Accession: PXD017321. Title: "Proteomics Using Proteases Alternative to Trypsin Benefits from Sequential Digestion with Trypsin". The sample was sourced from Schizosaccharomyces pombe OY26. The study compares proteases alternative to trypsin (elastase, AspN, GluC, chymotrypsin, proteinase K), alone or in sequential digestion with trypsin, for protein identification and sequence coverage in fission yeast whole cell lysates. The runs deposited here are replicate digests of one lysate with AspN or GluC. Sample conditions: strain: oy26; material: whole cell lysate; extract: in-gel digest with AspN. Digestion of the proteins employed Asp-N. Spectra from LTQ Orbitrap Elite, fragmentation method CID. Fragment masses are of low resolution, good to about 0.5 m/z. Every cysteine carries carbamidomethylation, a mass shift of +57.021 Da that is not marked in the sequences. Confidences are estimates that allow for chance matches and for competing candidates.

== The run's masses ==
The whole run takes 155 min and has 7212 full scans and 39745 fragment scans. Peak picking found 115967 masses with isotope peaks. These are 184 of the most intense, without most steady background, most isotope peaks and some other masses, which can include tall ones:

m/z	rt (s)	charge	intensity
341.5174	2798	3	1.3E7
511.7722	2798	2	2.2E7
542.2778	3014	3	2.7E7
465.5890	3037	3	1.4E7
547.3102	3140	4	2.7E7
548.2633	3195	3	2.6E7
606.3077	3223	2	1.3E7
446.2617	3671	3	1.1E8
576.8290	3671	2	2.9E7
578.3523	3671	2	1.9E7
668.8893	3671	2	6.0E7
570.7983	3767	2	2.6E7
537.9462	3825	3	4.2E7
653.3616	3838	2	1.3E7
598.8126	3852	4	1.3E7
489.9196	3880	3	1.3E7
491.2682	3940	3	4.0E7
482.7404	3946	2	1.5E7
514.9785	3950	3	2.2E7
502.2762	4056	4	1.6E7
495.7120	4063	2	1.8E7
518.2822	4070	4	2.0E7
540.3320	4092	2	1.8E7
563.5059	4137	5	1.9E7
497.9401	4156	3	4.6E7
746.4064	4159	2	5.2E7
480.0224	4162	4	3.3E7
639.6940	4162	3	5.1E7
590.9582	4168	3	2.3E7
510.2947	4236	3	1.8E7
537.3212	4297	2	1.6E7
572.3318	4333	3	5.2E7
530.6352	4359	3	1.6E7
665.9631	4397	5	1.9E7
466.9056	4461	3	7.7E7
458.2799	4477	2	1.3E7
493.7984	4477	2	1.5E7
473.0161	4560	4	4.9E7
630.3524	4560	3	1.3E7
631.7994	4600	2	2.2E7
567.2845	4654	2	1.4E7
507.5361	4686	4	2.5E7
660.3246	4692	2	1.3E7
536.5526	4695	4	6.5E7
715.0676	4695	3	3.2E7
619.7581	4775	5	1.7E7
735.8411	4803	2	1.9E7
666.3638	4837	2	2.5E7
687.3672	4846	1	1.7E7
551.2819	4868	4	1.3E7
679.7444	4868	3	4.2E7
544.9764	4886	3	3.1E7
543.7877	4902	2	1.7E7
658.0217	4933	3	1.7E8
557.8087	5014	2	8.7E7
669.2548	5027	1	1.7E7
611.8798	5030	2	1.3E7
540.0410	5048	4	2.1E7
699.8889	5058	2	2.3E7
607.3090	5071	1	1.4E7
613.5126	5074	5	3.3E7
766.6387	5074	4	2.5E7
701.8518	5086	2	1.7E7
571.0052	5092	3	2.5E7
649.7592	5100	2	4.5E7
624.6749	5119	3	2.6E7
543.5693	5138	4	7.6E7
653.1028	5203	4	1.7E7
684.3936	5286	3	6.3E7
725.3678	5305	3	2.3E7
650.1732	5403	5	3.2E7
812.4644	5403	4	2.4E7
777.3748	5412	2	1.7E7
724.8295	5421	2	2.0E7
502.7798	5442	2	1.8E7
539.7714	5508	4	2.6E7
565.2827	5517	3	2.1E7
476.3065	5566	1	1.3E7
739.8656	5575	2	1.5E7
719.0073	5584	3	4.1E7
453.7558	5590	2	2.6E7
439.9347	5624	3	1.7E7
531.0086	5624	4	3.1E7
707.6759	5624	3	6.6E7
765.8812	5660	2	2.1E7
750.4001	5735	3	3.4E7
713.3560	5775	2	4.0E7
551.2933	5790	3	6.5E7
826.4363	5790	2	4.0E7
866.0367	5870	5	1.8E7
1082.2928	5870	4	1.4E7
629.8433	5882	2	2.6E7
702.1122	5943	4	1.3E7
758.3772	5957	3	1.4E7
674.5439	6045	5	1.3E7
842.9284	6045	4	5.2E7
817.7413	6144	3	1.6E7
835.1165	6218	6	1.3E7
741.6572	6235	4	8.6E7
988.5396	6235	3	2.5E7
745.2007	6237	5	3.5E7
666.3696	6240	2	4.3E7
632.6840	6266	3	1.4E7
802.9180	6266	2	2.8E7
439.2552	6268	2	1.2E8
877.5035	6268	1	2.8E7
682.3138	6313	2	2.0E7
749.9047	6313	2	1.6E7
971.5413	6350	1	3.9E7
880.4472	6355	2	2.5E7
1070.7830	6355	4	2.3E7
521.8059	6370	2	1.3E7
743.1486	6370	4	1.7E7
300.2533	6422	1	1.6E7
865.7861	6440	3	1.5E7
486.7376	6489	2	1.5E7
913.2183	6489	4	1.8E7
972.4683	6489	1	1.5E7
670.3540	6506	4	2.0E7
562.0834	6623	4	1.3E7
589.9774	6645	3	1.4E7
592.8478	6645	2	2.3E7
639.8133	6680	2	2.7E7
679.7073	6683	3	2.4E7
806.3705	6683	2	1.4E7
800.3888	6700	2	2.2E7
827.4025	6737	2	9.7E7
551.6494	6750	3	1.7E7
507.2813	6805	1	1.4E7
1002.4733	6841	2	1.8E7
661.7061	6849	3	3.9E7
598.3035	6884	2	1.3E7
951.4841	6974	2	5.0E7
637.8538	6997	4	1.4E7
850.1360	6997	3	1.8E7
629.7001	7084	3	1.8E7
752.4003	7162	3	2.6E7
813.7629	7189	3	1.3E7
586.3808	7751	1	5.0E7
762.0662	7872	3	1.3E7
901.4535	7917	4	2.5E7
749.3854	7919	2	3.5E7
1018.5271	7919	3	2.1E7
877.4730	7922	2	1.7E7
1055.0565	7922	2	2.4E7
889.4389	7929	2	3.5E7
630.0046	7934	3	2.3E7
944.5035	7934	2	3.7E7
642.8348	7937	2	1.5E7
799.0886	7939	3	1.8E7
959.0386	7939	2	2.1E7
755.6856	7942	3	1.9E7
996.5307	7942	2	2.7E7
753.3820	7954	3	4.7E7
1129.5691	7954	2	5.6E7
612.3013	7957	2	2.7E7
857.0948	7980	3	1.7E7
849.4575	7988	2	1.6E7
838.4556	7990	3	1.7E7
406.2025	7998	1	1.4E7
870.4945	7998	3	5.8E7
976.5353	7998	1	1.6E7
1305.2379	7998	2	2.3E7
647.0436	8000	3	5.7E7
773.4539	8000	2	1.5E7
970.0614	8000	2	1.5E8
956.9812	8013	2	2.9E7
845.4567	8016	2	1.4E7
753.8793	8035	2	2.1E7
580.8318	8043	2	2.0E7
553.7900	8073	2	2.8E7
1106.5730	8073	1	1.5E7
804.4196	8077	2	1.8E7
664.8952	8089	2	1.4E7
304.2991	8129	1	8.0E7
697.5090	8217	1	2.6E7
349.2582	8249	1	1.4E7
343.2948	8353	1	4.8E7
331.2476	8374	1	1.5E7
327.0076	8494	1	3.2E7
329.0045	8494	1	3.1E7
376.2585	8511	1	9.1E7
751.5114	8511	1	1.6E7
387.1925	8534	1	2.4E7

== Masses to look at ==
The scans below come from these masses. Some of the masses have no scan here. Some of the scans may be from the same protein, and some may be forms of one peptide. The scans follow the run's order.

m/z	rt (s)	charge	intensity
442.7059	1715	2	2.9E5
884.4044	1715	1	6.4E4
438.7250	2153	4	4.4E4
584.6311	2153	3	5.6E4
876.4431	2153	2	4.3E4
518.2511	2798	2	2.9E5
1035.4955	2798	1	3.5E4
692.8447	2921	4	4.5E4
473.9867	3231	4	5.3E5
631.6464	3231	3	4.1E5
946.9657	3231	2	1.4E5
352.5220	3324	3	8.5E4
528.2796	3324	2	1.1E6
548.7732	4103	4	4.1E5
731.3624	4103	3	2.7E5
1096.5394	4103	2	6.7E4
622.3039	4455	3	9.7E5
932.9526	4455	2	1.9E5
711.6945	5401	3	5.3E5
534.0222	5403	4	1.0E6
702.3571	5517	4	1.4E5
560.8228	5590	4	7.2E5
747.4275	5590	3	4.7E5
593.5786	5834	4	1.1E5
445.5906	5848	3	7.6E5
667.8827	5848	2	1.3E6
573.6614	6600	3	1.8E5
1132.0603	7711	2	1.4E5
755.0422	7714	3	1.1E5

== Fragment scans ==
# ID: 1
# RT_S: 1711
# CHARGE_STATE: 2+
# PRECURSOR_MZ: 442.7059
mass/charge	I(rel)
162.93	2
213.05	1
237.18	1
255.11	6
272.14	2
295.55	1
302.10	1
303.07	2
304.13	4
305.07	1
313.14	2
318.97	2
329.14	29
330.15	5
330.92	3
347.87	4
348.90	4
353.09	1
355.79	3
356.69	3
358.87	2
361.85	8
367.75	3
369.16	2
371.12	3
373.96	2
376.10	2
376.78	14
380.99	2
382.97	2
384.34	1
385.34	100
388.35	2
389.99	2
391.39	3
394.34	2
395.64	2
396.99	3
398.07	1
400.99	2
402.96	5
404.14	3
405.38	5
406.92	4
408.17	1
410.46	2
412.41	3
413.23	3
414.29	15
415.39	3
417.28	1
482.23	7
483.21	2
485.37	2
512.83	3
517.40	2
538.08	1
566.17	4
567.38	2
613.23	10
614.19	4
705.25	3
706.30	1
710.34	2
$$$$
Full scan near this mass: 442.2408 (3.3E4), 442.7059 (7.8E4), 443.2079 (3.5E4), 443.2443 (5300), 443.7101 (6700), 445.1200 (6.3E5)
Rank 1: DRMYRSG - 95%
Peak labels:
ion	m/z
y6++	385.34
y5	613.23
b5++	361.85
y4	482.23
b2-NH3	255.11
b4	566.17
y5 isotope	614.19
b5-NH3	705.25
y4 isotope	483.21
b5-NH3 isotope	706.30

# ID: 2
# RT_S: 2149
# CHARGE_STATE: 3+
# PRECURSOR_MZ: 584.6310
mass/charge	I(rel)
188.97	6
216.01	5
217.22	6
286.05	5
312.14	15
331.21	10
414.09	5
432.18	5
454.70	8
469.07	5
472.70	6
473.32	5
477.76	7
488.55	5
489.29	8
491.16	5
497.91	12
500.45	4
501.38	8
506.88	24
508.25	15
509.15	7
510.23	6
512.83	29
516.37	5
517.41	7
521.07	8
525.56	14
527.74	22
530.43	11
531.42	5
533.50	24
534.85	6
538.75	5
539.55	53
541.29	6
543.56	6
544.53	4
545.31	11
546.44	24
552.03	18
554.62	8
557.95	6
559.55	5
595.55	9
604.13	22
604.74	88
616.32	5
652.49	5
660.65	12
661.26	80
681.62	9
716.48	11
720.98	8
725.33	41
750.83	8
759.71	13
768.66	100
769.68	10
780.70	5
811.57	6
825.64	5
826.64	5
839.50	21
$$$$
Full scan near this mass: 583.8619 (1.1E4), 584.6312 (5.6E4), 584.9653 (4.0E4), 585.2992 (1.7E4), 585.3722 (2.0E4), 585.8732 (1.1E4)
Rank 1: DTSQLAAASRSHSKHGV - 99%
Peak labels:
ion	m/z
y15++	768.66
y12++	604.74
y13++	661.26
y14++	725.33
y15+++	512.83
y16+++	546.44
y10++	533.50
y3	312.14
y9++	497.91
b5	545.31
y12-H2O++	595.55
b10++	501.38
b14++	720.98
b2	217.22
b4	432.18
b6	616.32

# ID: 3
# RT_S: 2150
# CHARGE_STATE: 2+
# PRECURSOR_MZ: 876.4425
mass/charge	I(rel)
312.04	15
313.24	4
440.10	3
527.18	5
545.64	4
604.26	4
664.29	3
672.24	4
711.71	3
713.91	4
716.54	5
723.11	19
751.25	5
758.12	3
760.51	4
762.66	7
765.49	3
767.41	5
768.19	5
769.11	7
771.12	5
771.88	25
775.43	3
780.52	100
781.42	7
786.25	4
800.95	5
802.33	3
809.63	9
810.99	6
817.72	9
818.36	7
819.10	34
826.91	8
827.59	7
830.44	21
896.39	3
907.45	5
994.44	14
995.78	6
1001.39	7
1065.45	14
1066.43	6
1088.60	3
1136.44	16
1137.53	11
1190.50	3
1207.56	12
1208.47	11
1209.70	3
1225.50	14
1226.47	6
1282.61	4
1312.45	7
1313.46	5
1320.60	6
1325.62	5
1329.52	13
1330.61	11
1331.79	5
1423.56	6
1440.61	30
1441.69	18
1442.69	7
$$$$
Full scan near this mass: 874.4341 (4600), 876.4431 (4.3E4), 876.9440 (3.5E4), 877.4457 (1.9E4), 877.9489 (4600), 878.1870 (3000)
Rank 1: DTSQLAAASRSHSKHGV - 99%
Peak labels:
ion	m/z
b15-H2O++	780.52
y16++	819.10
b14	1440.61
b14 isotope	1441.69
y11	1136.44
y3	312.04
b12	1225.50
y10	1065.45
y9	994.44
y12	1207.56
y11 isotope	1137.53
b16++	817.72
b10	1001.39
b13	1312.45
b14-NH3	1423.56
b12 isotope	1226.47
y10 isotope	1066.43
y13	1320.60
b13 isotope	1313.46
y8	907.45
y7	751.25
y4	440.10
y6	664.29
y12-NH3	1190.50

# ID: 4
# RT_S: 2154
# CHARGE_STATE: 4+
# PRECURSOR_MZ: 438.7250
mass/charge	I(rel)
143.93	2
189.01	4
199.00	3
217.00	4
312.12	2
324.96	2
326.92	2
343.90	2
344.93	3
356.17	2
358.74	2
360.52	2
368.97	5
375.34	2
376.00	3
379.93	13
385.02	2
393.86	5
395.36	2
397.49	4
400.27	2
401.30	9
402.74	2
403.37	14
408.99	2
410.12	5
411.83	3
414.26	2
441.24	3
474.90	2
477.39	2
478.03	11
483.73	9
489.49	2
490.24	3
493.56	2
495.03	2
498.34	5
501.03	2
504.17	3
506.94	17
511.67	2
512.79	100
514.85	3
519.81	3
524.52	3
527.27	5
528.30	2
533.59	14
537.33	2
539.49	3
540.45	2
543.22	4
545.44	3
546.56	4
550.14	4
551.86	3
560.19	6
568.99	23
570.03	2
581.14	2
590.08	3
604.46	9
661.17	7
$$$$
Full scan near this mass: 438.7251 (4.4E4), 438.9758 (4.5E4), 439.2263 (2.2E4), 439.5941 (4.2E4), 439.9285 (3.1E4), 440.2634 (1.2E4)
Same neutral mass as scan 2, at another charge and at about the same time. Recurring here: scan 2's b2, y10++ and y15+++.
Rank 1: DTSQLAAASRSHSKHGV - 99%
Peak labels:
ion	m/z
y15+++	512.79
y11++	568.99
y15-H2O+++ or y15-NH3+++	506.94
y12+++ or b12-H2O+++	403.37
y10++	533.59
b8++ or y11+++	379.93
y12++ or b12-H2O++	604.46
y14+++	483.73
b2	217.00

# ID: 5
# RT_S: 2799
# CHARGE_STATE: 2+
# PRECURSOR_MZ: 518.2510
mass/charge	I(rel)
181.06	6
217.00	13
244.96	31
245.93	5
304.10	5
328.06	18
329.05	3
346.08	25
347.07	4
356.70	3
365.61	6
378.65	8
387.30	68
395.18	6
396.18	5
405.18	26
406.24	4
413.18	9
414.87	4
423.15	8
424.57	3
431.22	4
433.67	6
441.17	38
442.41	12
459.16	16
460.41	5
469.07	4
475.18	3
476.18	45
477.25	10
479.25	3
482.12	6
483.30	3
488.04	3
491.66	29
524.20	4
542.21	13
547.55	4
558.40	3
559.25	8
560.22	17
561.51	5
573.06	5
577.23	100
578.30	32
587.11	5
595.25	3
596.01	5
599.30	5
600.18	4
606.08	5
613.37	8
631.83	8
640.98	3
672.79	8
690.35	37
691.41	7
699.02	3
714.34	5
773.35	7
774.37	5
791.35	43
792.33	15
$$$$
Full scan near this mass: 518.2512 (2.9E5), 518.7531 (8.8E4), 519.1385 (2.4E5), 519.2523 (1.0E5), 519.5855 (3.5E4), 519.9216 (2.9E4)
Rank 1: DETLTATER - 99%
Peak labels:
ion	m/z
y5	577.23
y4	476.18
y7	791.35
b4-H2O	441.17
y6	690.35
y5 isotope	578.30
b2	244.96
y3	405.18
b3	346.08
b3-H2O	328.06
b5	560.22
b4	459.16
y7 isotope	792.33
b5-H2O	542.21
a2	217.00
y4 isotope	477.25
y5-H2O	559.25
y7-H2O	773.35
y6 isotope	691.41
y2	304.10
b7-H2O	714.34
y3 isotope	406.24

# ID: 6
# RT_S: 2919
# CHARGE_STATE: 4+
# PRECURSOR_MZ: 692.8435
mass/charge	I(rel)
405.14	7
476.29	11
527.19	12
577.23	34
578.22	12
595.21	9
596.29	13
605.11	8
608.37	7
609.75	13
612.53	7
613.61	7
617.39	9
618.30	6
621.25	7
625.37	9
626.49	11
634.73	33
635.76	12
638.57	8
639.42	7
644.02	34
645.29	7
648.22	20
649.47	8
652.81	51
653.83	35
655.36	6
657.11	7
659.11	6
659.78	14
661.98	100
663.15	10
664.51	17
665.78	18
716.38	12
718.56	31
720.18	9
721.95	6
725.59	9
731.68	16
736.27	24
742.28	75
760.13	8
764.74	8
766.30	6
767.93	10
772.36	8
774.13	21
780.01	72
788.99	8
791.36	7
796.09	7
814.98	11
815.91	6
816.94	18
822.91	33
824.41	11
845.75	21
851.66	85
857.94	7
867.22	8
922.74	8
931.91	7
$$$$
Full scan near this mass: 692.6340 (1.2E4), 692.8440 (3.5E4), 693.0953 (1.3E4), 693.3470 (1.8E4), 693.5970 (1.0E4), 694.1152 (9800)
Relative to scan 5, this peptide measures about 1732.86 Da heavier. Shared peaks include scan 5's y3, y4, y5 and y7.
Rank 1: DTSQLAAASRSHSKHGVDETLTATER - 99%
Peak labels:
ion	m/z
y24+++	851.66
y21+++	742.28
y22+++	780.01
y5	577.23
y20+++	718.56
y5 isotope	578.22
y4	476.29
y14++	772.36
b13++	657.11
y3	405.14
y7	791.36

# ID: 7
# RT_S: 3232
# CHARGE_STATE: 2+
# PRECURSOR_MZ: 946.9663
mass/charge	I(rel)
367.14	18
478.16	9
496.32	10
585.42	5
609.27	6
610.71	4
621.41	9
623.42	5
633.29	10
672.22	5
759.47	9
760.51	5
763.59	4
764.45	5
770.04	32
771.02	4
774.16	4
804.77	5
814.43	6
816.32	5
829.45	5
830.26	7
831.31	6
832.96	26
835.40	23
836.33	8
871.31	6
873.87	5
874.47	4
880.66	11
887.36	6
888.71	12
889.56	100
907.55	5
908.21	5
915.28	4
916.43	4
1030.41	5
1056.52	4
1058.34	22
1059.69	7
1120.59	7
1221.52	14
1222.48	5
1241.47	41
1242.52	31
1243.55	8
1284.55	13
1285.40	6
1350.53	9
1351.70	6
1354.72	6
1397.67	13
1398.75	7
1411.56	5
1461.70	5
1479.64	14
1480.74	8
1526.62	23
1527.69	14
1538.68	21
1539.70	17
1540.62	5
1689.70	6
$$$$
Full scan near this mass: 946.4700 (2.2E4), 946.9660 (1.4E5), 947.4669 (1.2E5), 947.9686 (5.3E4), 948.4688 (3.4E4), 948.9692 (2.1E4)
Rank 1: DIGKEETREPEIEYGK - 99%
Peak labels:
ion	m/z
y15++	889.56
y14++	832.96
b13	1526.62
y7	835.40
b9	1058.34
y3	367.14
y10	1221.52
y12	1479.64
b13 isotope	1527.69
b12	1397.67
b11	1284.55
y15-H2O++	880.66
y4	496.32
y4-H2O	478.16
y11	1350.53
y12 isotope	1480.74
y7 isotope	836.33
b12 isotope	1398.75
y9	1120.59
y5	609.27
b11 isotope	1285.40
b14	1689.70
y11 isotope	1351.70
y12-H2O	1461.70
b6	672.22
y10 isotope	1222.48
b15++	873.87
a9	1030.41

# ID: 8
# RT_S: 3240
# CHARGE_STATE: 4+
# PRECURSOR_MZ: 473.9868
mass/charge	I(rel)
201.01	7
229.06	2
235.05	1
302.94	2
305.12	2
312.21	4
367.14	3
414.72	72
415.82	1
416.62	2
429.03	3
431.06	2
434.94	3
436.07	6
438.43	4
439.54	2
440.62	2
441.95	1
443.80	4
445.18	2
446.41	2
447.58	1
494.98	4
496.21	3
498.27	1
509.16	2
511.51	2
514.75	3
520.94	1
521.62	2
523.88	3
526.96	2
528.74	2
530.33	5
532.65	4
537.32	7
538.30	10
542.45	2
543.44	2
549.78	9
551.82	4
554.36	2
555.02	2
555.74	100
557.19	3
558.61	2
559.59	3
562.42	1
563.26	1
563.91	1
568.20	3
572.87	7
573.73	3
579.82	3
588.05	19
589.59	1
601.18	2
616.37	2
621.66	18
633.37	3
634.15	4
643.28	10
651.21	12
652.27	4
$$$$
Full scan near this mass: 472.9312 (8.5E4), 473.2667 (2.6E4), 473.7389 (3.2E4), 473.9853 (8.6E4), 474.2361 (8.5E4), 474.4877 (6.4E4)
Rank 1: DIGKEETREPEIEYGK - 90%
Peak labels:
ion	m/z
y14+++	555.74
b11++	643.28
y14-H2O+++	549.78
y3	367.14
b2	229.06

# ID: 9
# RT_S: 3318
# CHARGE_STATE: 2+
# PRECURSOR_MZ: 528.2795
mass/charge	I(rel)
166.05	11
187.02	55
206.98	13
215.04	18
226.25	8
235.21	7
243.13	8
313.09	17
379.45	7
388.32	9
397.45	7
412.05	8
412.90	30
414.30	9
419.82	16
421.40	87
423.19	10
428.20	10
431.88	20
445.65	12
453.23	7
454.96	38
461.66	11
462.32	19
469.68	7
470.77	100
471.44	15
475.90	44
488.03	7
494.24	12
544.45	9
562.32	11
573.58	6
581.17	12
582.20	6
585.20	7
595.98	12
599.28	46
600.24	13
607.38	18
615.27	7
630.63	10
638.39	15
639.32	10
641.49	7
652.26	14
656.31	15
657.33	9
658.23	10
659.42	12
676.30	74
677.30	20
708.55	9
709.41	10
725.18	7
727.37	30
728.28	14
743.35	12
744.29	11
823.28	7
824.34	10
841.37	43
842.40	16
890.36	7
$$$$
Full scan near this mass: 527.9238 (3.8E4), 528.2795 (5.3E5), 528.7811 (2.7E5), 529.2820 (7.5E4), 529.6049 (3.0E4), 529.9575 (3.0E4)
Rank 1: DVNKKASFF - 99%
Peak labels:
ion	m/z
y8++	470.77
y7++	421.40
a2	187.02
y5	599.28
y7	841.37
y6	727.37
b2	215.04
y2	313.09
y7 isotope	842.40
b6	656.31
b6-H2O	638.39
y6 isotope	728.28
y5 isotope	600.24
b7	743.35
y1	166.05
y7-NH3	824.34
b6 isotope	657.33
b5	585.20
b8	890.36
y4-H2O	453.23

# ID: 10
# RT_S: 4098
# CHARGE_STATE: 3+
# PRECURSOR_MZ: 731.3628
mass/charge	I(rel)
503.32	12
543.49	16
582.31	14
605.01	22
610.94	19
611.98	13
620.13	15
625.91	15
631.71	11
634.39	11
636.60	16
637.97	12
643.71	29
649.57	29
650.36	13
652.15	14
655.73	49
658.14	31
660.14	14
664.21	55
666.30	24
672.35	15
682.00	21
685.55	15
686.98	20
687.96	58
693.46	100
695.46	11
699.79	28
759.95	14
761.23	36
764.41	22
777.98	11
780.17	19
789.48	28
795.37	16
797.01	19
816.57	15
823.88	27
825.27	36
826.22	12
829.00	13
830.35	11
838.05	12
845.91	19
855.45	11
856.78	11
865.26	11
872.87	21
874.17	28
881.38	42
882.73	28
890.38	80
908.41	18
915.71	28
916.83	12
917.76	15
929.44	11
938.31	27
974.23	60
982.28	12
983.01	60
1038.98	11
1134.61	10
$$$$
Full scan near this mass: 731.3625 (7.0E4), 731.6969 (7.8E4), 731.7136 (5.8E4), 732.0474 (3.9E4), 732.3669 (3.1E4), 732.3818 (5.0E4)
Against scan 7, the neutral mass is about 299.15 Da heavier. Recurring here: that scan's b6 and b15++. Shifted by that mass, divided by the ion's charge: scan 7's y3 to 666.30 (y6 here), y4 to 795.37 (y7 here), y5 to 908.41 (y8 here), y7 to 1134.61 (y10 here), y15++ to 1038.98 (y18++ here).
Rank 1: DIGKEETREPEIEYGKDAL - 99%
Peak labels:
ion	m/z
y18+++	693.46
y15++	890.38
b18+++	687.96
b17+++	664.21
y17+++	655.73
y14++	825.27
y13++	761.23
b15++	874.17
y6	666.30
y8	908.41
y7	795.37
b6	672.35
y5	503.32
y18++	1038.98
b8	929.44
y10	1134.61

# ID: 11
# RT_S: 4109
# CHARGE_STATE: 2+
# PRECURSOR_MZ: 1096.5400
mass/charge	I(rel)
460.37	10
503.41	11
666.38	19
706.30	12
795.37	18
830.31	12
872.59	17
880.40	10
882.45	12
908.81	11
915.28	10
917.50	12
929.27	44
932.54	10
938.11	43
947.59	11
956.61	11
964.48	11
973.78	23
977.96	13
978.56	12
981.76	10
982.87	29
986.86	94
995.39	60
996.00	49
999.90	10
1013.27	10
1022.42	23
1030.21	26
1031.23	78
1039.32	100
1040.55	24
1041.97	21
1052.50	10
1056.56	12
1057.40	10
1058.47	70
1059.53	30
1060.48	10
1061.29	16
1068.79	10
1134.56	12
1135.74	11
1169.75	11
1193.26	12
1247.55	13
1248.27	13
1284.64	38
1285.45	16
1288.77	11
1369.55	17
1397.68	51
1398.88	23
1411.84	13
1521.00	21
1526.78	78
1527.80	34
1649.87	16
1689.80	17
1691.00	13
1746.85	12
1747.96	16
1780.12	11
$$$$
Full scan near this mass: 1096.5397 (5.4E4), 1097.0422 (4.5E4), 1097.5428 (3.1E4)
The same neutral mass as scan 10, at another charge and at about the same time. Recurring here: that scan's y5, y6, y7, y10 and y18++.
Rank 1: DIGKEETREPEIEYGKDAL - 99%
Peak labels:
ion	m/z
y18++	1039.32
b13	1526.78
b18++	1031.23
b9	1058.47
b17++	995.39
b12	1397.68
b16++	938.11
b11	1284.64
b13 isotope	1527.80
b9 isotope	1059.53
y6	666.38
y7	795.37
b14	1689.80
b11 isotope	1285.45
y14	1649.87
b15 isotope	1747.96
b15	1746.85
y10	1134.56
y5	503.41

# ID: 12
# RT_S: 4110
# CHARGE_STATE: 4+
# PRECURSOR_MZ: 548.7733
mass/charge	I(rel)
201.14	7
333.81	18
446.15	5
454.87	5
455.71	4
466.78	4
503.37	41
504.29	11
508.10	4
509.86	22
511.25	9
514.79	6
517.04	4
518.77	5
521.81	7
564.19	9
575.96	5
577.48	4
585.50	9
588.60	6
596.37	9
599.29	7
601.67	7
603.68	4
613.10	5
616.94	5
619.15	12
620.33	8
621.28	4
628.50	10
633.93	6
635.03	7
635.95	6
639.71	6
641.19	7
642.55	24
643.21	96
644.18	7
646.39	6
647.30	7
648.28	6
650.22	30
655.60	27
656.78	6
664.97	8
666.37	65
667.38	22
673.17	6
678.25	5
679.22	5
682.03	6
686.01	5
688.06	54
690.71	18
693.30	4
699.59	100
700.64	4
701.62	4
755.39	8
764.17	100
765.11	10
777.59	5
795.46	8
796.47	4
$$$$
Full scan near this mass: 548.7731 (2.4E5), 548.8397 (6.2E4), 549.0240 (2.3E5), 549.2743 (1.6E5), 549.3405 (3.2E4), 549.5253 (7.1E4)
Same neutral mass as scan 11, at another charge and at about the same time. The peaks in common include that scan's y5, y6 and y7.
Rank 1: DIGKEETREPEIEYGKDAL - 99%
Peak labels:
ion	m/z
b12++	699.59
b13++	764.17
b11++	643.21
y6	666.37
b18+++	688.06
y5	503.37
y17+++	655.60
b13+++	509.86
y6 isotope	667.38
y6++	333.81
y5 isotope	504.29
b14+++	564.19
y7	795.46
a2	201.14
y7 isotope	796.47

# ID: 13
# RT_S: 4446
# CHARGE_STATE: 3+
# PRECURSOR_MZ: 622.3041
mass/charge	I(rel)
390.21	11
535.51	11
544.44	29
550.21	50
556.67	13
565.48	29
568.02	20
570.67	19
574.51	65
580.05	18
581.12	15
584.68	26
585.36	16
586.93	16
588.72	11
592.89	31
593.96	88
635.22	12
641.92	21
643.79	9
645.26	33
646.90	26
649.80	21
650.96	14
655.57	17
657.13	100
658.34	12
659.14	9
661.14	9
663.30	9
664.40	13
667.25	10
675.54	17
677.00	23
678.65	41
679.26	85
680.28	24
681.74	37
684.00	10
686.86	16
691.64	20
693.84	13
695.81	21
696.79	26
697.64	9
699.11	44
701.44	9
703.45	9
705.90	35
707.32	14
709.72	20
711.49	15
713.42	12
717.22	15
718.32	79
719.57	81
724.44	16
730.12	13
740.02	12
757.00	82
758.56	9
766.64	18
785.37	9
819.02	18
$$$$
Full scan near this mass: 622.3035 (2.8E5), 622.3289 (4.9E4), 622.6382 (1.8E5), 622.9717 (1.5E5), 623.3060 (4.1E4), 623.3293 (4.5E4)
Rank 1: DLGRYLPTGNVECSGRA - 90%
Peak labels:
ion	m/z
b11++	593.96
y6	679.26
b6	718.32
y11++	574.51
y5	550.21
b16+++	592.89
b10++	544.44
y6 isotope	680.28
y15++	819.02
y4	390.21

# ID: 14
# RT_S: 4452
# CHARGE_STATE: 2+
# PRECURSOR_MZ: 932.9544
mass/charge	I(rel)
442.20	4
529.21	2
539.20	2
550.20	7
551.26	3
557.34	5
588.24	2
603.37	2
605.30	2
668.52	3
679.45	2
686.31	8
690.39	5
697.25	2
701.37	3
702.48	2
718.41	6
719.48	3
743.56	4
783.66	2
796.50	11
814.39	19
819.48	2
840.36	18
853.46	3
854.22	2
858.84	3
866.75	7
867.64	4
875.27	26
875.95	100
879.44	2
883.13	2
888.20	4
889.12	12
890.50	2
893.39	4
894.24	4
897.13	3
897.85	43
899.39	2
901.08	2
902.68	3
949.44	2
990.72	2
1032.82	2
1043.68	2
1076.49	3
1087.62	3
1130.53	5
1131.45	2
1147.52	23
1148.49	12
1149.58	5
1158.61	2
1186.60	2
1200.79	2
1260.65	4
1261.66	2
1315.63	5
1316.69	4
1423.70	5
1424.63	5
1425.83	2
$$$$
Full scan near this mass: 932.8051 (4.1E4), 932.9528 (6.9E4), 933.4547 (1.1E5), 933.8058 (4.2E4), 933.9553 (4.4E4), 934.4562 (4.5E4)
Rank 1: DLGRYLPTGNVECSGRA - 99%
Peak labels:
ion	m/z
y8-NH3 or y16++	875.27
y11	1147.52
y11 isotope	1148.49
y5	550.20
b6	718.41
y13	1423.70
y13 isotope	1424.63
a6	690.39
y11-NH3	1130.53
b12	1315.63
b4	442.20
b12 isotope	1316.69
y12	1260.65
b6-NH3	701.37
b10	1087.62
b6 isotope	719.48
y5 isotope	551.26
a11	1158.61
y11-NH3 isotope	1131.45
b5-NH3	588.24
b5	605.30
b11	1186.60
y12 isotope	1261.66
b6-NH3 isotope	702.48

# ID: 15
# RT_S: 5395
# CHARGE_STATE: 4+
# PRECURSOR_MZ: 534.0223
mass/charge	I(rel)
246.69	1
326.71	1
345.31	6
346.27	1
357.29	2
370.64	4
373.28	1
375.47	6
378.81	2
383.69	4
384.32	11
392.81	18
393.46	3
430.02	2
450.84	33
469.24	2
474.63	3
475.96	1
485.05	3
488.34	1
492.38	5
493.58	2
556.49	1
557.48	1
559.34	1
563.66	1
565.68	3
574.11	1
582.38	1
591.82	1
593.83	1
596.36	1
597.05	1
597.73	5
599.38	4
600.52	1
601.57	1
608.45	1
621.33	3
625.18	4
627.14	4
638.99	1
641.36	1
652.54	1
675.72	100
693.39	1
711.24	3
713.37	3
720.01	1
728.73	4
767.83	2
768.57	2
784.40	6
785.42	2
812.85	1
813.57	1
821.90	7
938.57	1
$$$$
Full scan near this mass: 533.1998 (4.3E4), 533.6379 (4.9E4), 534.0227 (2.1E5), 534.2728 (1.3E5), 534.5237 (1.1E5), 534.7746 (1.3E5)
Rank 1: DRTPENAPWKPYWFGIR - 99%
Peak labels:
ion	m/z
y10++	675.72
y10+++	450.84
b7++	392.81
b7	784.40
y4	492.38
b5	599.38
y9++	627.14
b6	713.37
y11++	711.24
b6++	357.29
b7 isotope	785.42
b5 isotope	600.52

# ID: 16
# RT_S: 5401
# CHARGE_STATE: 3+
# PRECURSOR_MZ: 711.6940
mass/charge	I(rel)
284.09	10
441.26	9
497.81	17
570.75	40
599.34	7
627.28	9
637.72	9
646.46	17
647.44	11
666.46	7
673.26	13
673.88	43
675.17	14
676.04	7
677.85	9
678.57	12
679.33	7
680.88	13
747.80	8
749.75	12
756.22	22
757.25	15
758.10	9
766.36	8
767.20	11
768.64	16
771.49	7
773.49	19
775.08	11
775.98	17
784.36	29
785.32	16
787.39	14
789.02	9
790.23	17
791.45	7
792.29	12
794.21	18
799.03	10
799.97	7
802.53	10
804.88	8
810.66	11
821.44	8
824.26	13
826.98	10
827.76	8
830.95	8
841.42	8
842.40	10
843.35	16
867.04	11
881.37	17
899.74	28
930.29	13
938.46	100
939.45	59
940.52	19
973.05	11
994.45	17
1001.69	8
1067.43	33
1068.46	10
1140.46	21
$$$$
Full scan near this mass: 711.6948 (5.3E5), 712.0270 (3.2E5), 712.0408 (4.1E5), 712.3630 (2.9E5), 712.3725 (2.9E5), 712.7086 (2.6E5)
Same neutral mass as scan 15, at another charge and at about the same time. The peaks in common include scan 15's b5, b7 and y9++.
Rank 1: DRTPENAPWKPYWFGIR - 99%
Peak labels:
ion	m/z
y7	938.46
y7 isotope	939.45
b9	1067.43
b7	784.36
b8	881.37
b7 isotope	785.32
b9 isotope	1068.46
y9++	627.28
b8++	441.26
b7-H2O	766.36
b13++	821.44
y6	841.42
b5	599.34
y10-H2O++	666.46

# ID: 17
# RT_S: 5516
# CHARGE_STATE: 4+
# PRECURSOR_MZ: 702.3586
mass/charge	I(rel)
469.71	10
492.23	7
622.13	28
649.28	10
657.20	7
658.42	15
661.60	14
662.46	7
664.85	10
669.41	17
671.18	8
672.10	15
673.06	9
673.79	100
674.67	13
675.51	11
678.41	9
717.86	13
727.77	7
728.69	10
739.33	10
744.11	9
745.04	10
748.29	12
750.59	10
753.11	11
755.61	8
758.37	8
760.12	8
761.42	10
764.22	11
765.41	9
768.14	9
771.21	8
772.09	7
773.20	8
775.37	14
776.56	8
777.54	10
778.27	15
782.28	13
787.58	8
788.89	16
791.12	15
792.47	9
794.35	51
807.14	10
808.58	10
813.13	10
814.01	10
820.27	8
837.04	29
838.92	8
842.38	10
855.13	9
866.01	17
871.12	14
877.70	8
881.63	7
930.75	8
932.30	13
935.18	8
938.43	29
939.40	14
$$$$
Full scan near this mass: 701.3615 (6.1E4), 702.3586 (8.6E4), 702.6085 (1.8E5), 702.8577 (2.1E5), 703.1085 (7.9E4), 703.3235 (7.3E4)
Rank 1: DPSKFVDRTPENAPWKPYWFGIR - 95%
Peak labels:
ion	m/z
y16+++	673.79
y7	938.43
y7 isotope	939.40
b15++	871.12
y5	678.41
y12++	768.14
b16++	935.18
y4	492.23
b6-NH3	657.20

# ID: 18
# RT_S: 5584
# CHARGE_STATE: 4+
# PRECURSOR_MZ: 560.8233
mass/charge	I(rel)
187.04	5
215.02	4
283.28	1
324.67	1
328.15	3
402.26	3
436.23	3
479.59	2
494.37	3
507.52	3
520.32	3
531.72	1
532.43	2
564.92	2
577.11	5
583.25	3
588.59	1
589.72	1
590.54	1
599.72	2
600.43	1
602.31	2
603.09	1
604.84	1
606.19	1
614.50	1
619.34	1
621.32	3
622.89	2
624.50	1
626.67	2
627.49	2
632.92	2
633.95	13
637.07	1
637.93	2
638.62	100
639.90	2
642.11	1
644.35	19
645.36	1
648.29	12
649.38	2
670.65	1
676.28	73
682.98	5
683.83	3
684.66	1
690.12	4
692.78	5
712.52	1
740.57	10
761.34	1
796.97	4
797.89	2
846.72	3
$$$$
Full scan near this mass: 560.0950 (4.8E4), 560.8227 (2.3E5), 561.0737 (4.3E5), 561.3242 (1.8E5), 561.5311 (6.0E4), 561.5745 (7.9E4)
Rank 1: DVIPAGRGMKNVQLLVINRF - 99%
Peak labels:
ion	m/z
y17+++	638.62
y18+++	676.28
y5	648.29
b14++	740.57
a2	187.04
b2	215.02
b15++	796.97
b3	328.15
y3	436.23
b16++	846.72
y5 isotope	649.38

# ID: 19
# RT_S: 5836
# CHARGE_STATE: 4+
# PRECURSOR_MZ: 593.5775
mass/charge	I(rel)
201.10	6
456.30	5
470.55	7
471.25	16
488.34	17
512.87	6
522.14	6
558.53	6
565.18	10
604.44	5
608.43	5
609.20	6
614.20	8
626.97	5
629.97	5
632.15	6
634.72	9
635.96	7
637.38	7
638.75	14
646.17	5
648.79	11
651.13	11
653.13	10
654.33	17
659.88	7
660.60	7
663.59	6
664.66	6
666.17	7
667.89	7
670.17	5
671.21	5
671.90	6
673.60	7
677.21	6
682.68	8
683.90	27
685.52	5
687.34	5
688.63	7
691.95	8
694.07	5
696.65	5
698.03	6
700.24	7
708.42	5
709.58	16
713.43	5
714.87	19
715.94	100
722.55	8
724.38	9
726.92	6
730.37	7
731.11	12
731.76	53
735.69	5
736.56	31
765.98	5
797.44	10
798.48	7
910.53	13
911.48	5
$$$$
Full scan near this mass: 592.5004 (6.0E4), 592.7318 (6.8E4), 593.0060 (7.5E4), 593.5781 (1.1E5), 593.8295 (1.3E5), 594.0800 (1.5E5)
Rank 1: DIWLRIIPHATDVNKKASFF - 99%
Peak labels:
ion	m/z
b12++	715.94
y13++	731.76
b19+++	736.56
y13+++	488.34
y4	471.25
b7	910.53
y17+++	653.13
b6	797.44
b16+++	634.72
y11++	614.20
a2	201.10
b10++	608.43
b13++	765.98
b7 isotope	911.48

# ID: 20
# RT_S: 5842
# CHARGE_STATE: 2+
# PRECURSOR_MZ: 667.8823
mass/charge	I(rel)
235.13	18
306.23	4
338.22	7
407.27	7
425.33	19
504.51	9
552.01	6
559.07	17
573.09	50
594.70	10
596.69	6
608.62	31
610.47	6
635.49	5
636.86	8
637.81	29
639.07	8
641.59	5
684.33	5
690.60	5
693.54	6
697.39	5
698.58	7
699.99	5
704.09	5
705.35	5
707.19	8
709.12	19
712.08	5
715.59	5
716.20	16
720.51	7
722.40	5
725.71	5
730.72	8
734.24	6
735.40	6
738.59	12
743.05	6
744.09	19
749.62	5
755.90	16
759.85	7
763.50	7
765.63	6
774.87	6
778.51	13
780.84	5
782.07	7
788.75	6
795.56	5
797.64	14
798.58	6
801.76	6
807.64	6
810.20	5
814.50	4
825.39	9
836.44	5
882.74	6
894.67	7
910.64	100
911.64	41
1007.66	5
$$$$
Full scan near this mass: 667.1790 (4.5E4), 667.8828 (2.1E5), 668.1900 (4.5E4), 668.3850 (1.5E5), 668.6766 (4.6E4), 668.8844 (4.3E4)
Compared with scan 19, the neutral mass is about 1036.53 Da lighter. Shared peaks include that scan's b6, b7 and b10++.
Rank 1: DIWLRIIPHAT - 99%
Peak labels:
ion	m/z
b7	910.64
b9++	573.09
b7 isotope	911.64
b10++	608.62
y4	425.33
b6	797.64
b8++	504.51
y4-H2O	407.27
y7	807.64
b6 isotope	798.58
b5	684.33
b8	1007.66

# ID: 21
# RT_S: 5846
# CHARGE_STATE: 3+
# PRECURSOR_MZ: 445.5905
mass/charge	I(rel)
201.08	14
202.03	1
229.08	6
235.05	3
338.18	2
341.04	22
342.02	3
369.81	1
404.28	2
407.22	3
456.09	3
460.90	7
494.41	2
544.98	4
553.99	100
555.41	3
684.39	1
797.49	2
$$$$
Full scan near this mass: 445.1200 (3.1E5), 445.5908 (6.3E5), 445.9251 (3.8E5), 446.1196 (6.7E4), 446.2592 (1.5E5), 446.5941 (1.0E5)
Rank 1: DIWLRIIPHAT - 99%
Peak labels:
ion	m/z
y9++	553.99
a2	201.08
y8++	460.90
b2	229.08
y9-H2O++	544.98
b7++	456.09
b6	797.49
b5	684.39

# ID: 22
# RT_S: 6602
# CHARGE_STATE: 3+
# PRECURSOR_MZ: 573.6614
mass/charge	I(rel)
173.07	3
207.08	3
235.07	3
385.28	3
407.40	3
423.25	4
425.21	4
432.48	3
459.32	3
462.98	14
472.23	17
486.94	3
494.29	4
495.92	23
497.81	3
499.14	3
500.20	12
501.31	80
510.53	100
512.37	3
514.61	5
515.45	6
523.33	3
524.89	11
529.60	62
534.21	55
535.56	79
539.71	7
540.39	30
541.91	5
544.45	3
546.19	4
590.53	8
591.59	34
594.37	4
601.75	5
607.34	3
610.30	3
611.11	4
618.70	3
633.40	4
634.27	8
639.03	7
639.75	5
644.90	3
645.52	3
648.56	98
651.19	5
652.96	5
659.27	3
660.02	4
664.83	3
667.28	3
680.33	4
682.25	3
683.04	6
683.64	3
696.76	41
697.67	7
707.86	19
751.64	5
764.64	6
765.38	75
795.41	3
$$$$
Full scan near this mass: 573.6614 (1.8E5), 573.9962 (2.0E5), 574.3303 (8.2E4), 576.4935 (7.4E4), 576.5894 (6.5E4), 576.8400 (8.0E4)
Compared with scan 20, the neutral mass is about 384.21 Da heavier. The peaks in common include scan 20's y4. Moved by the same mass, divided by the ion's charge: that scan's b8++ to 696.76 (b11++ here), b9++ to 765.38 (b12++ here).
Rank 1: DIRDIWLRIIPHAT - 85%
Peak labels:
ion	m/z
b12+++	510.53
b12++	765.38
b13+++	534.21
b11++	696.76
b9++	591.59
a4	472.23
b4	500.20
y4	425.21
y6-H2O	633.40
b3	385.28

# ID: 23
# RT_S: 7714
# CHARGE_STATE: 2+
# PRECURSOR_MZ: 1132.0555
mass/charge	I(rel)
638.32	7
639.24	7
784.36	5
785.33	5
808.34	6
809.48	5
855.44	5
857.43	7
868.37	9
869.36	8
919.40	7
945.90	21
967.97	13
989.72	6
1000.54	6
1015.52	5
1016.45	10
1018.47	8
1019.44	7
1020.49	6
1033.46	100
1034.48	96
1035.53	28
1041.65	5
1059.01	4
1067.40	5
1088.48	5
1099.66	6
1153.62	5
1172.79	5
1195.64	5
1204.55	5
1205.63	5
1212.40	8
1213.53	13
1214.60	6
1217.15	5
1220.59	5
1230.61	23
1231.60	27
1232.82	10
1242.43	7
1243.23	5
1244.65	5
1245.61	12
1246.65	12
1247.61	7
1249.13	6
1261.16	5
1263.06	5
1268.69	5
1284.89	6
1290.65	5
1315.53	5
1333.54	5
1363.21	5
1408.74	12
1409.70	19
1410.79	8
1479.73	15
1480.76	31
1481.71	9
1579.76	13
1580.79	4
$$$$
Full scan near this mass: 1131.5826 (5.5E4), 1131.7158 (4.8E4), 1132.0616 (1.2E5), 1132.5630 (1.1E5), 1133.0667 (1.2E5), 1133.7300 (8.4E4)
Rank 1: DEEPTLVAYIVPQGLNKDDF - 90%
Peak labels:
ion	m/z
y9	1033.46
b11	1230.61
y17++	945.90
y13	1479.73
y12	1408.74
y11	1245.61
y9-NH3	1016.45
b9	1018.47
y5	638.32
y8-NH3	919.40
b9 isotope	1019.44
y7	808.34
b9-H2O	1000.54
b7	784.36
b8	855.44
y9-H2O	1015.52

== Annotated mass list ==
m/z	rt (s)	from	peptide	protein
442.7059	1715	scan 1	DRMYRSG	lys1
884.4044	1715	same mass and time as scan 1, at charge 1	DRMYRSG	lys1
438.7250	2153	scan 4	DTSQLAAASRSHSKHGV	lys1
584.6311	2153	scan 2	DTSQLAAASRSHSKHGV	lys1
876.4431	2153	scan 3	DTSQLAAASRSHSKHGV	lys1
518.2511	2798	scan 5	DETLTATER	lys1
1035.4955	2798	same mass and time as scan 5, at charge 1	DETLTATER	lys1
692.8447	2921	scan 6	DTSQLAAASRSHSKHGVDETLTATER	lys1
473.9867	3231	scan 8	DIGKEETREPEIEYGK	lys1
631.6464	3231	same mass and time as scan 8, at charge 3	DIGKEETREPEIEYGK	lys1
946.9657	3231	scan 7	DIGKEETREPEIEYGK	lys1
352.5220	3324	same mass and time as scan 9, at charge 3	DVNKKASFF	lys1
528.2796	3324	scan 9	DVNKKASFF	lys1
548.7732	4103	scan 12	DIGKEETREPEIEYGKDAL	lys1
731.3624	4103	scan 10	DIGKEETREPEIEYGKDAL	lys1
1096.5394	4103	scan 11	DIGKEETREPEIEYGKDAL	lys1
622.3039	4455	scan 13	DLGRYLPTGNVECSGRA	lys1
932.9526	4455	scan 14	DLGRYLPTGNVECSGRA	lys1
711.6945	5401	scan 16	DRTPENAPWKPYWFGIR	lys1
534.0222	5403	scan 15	DRTPENAPWKPYWFGIR	lys1
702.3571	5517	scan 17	DPSKFVDRTPENAPWKPYWFGIR	lys1
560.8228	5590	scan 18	DVIPAGRGMKNVQLLVINRF	lys1
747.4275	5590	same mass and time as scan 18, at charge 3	DVIPAGRGMKNVQLLVINRF	lys1
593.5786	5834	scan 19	DIWLRIIPHATDVNKKASFF	lys1
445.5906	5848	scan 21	DIWLRIIPHAT	lys1
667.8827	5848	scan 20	DIWLRIIPHAT	lys1
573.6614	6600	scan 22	DIRDIWLRIIPHAT	lys1
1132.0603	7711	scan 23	DEEPTLVAYIVPQGLNKDDF	lys1
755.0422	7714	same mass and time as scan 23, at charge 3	DEEPTLVAYIVPQGLNKDDF	lys1

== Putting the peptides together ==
- Scans 1, 2, 3, 4, 5, 6, 7, 8, 9, 10, 11, 12, 13, 14, 15, 16, 17, 18, 19, 20, 21, 22 and 23: 15 peptides of L-2-aminoadipate reductase (lys1, P40976). These scans cover residues 633-652, 695-741, 779-798, 862-910 and 965-983 of its 1419 residues.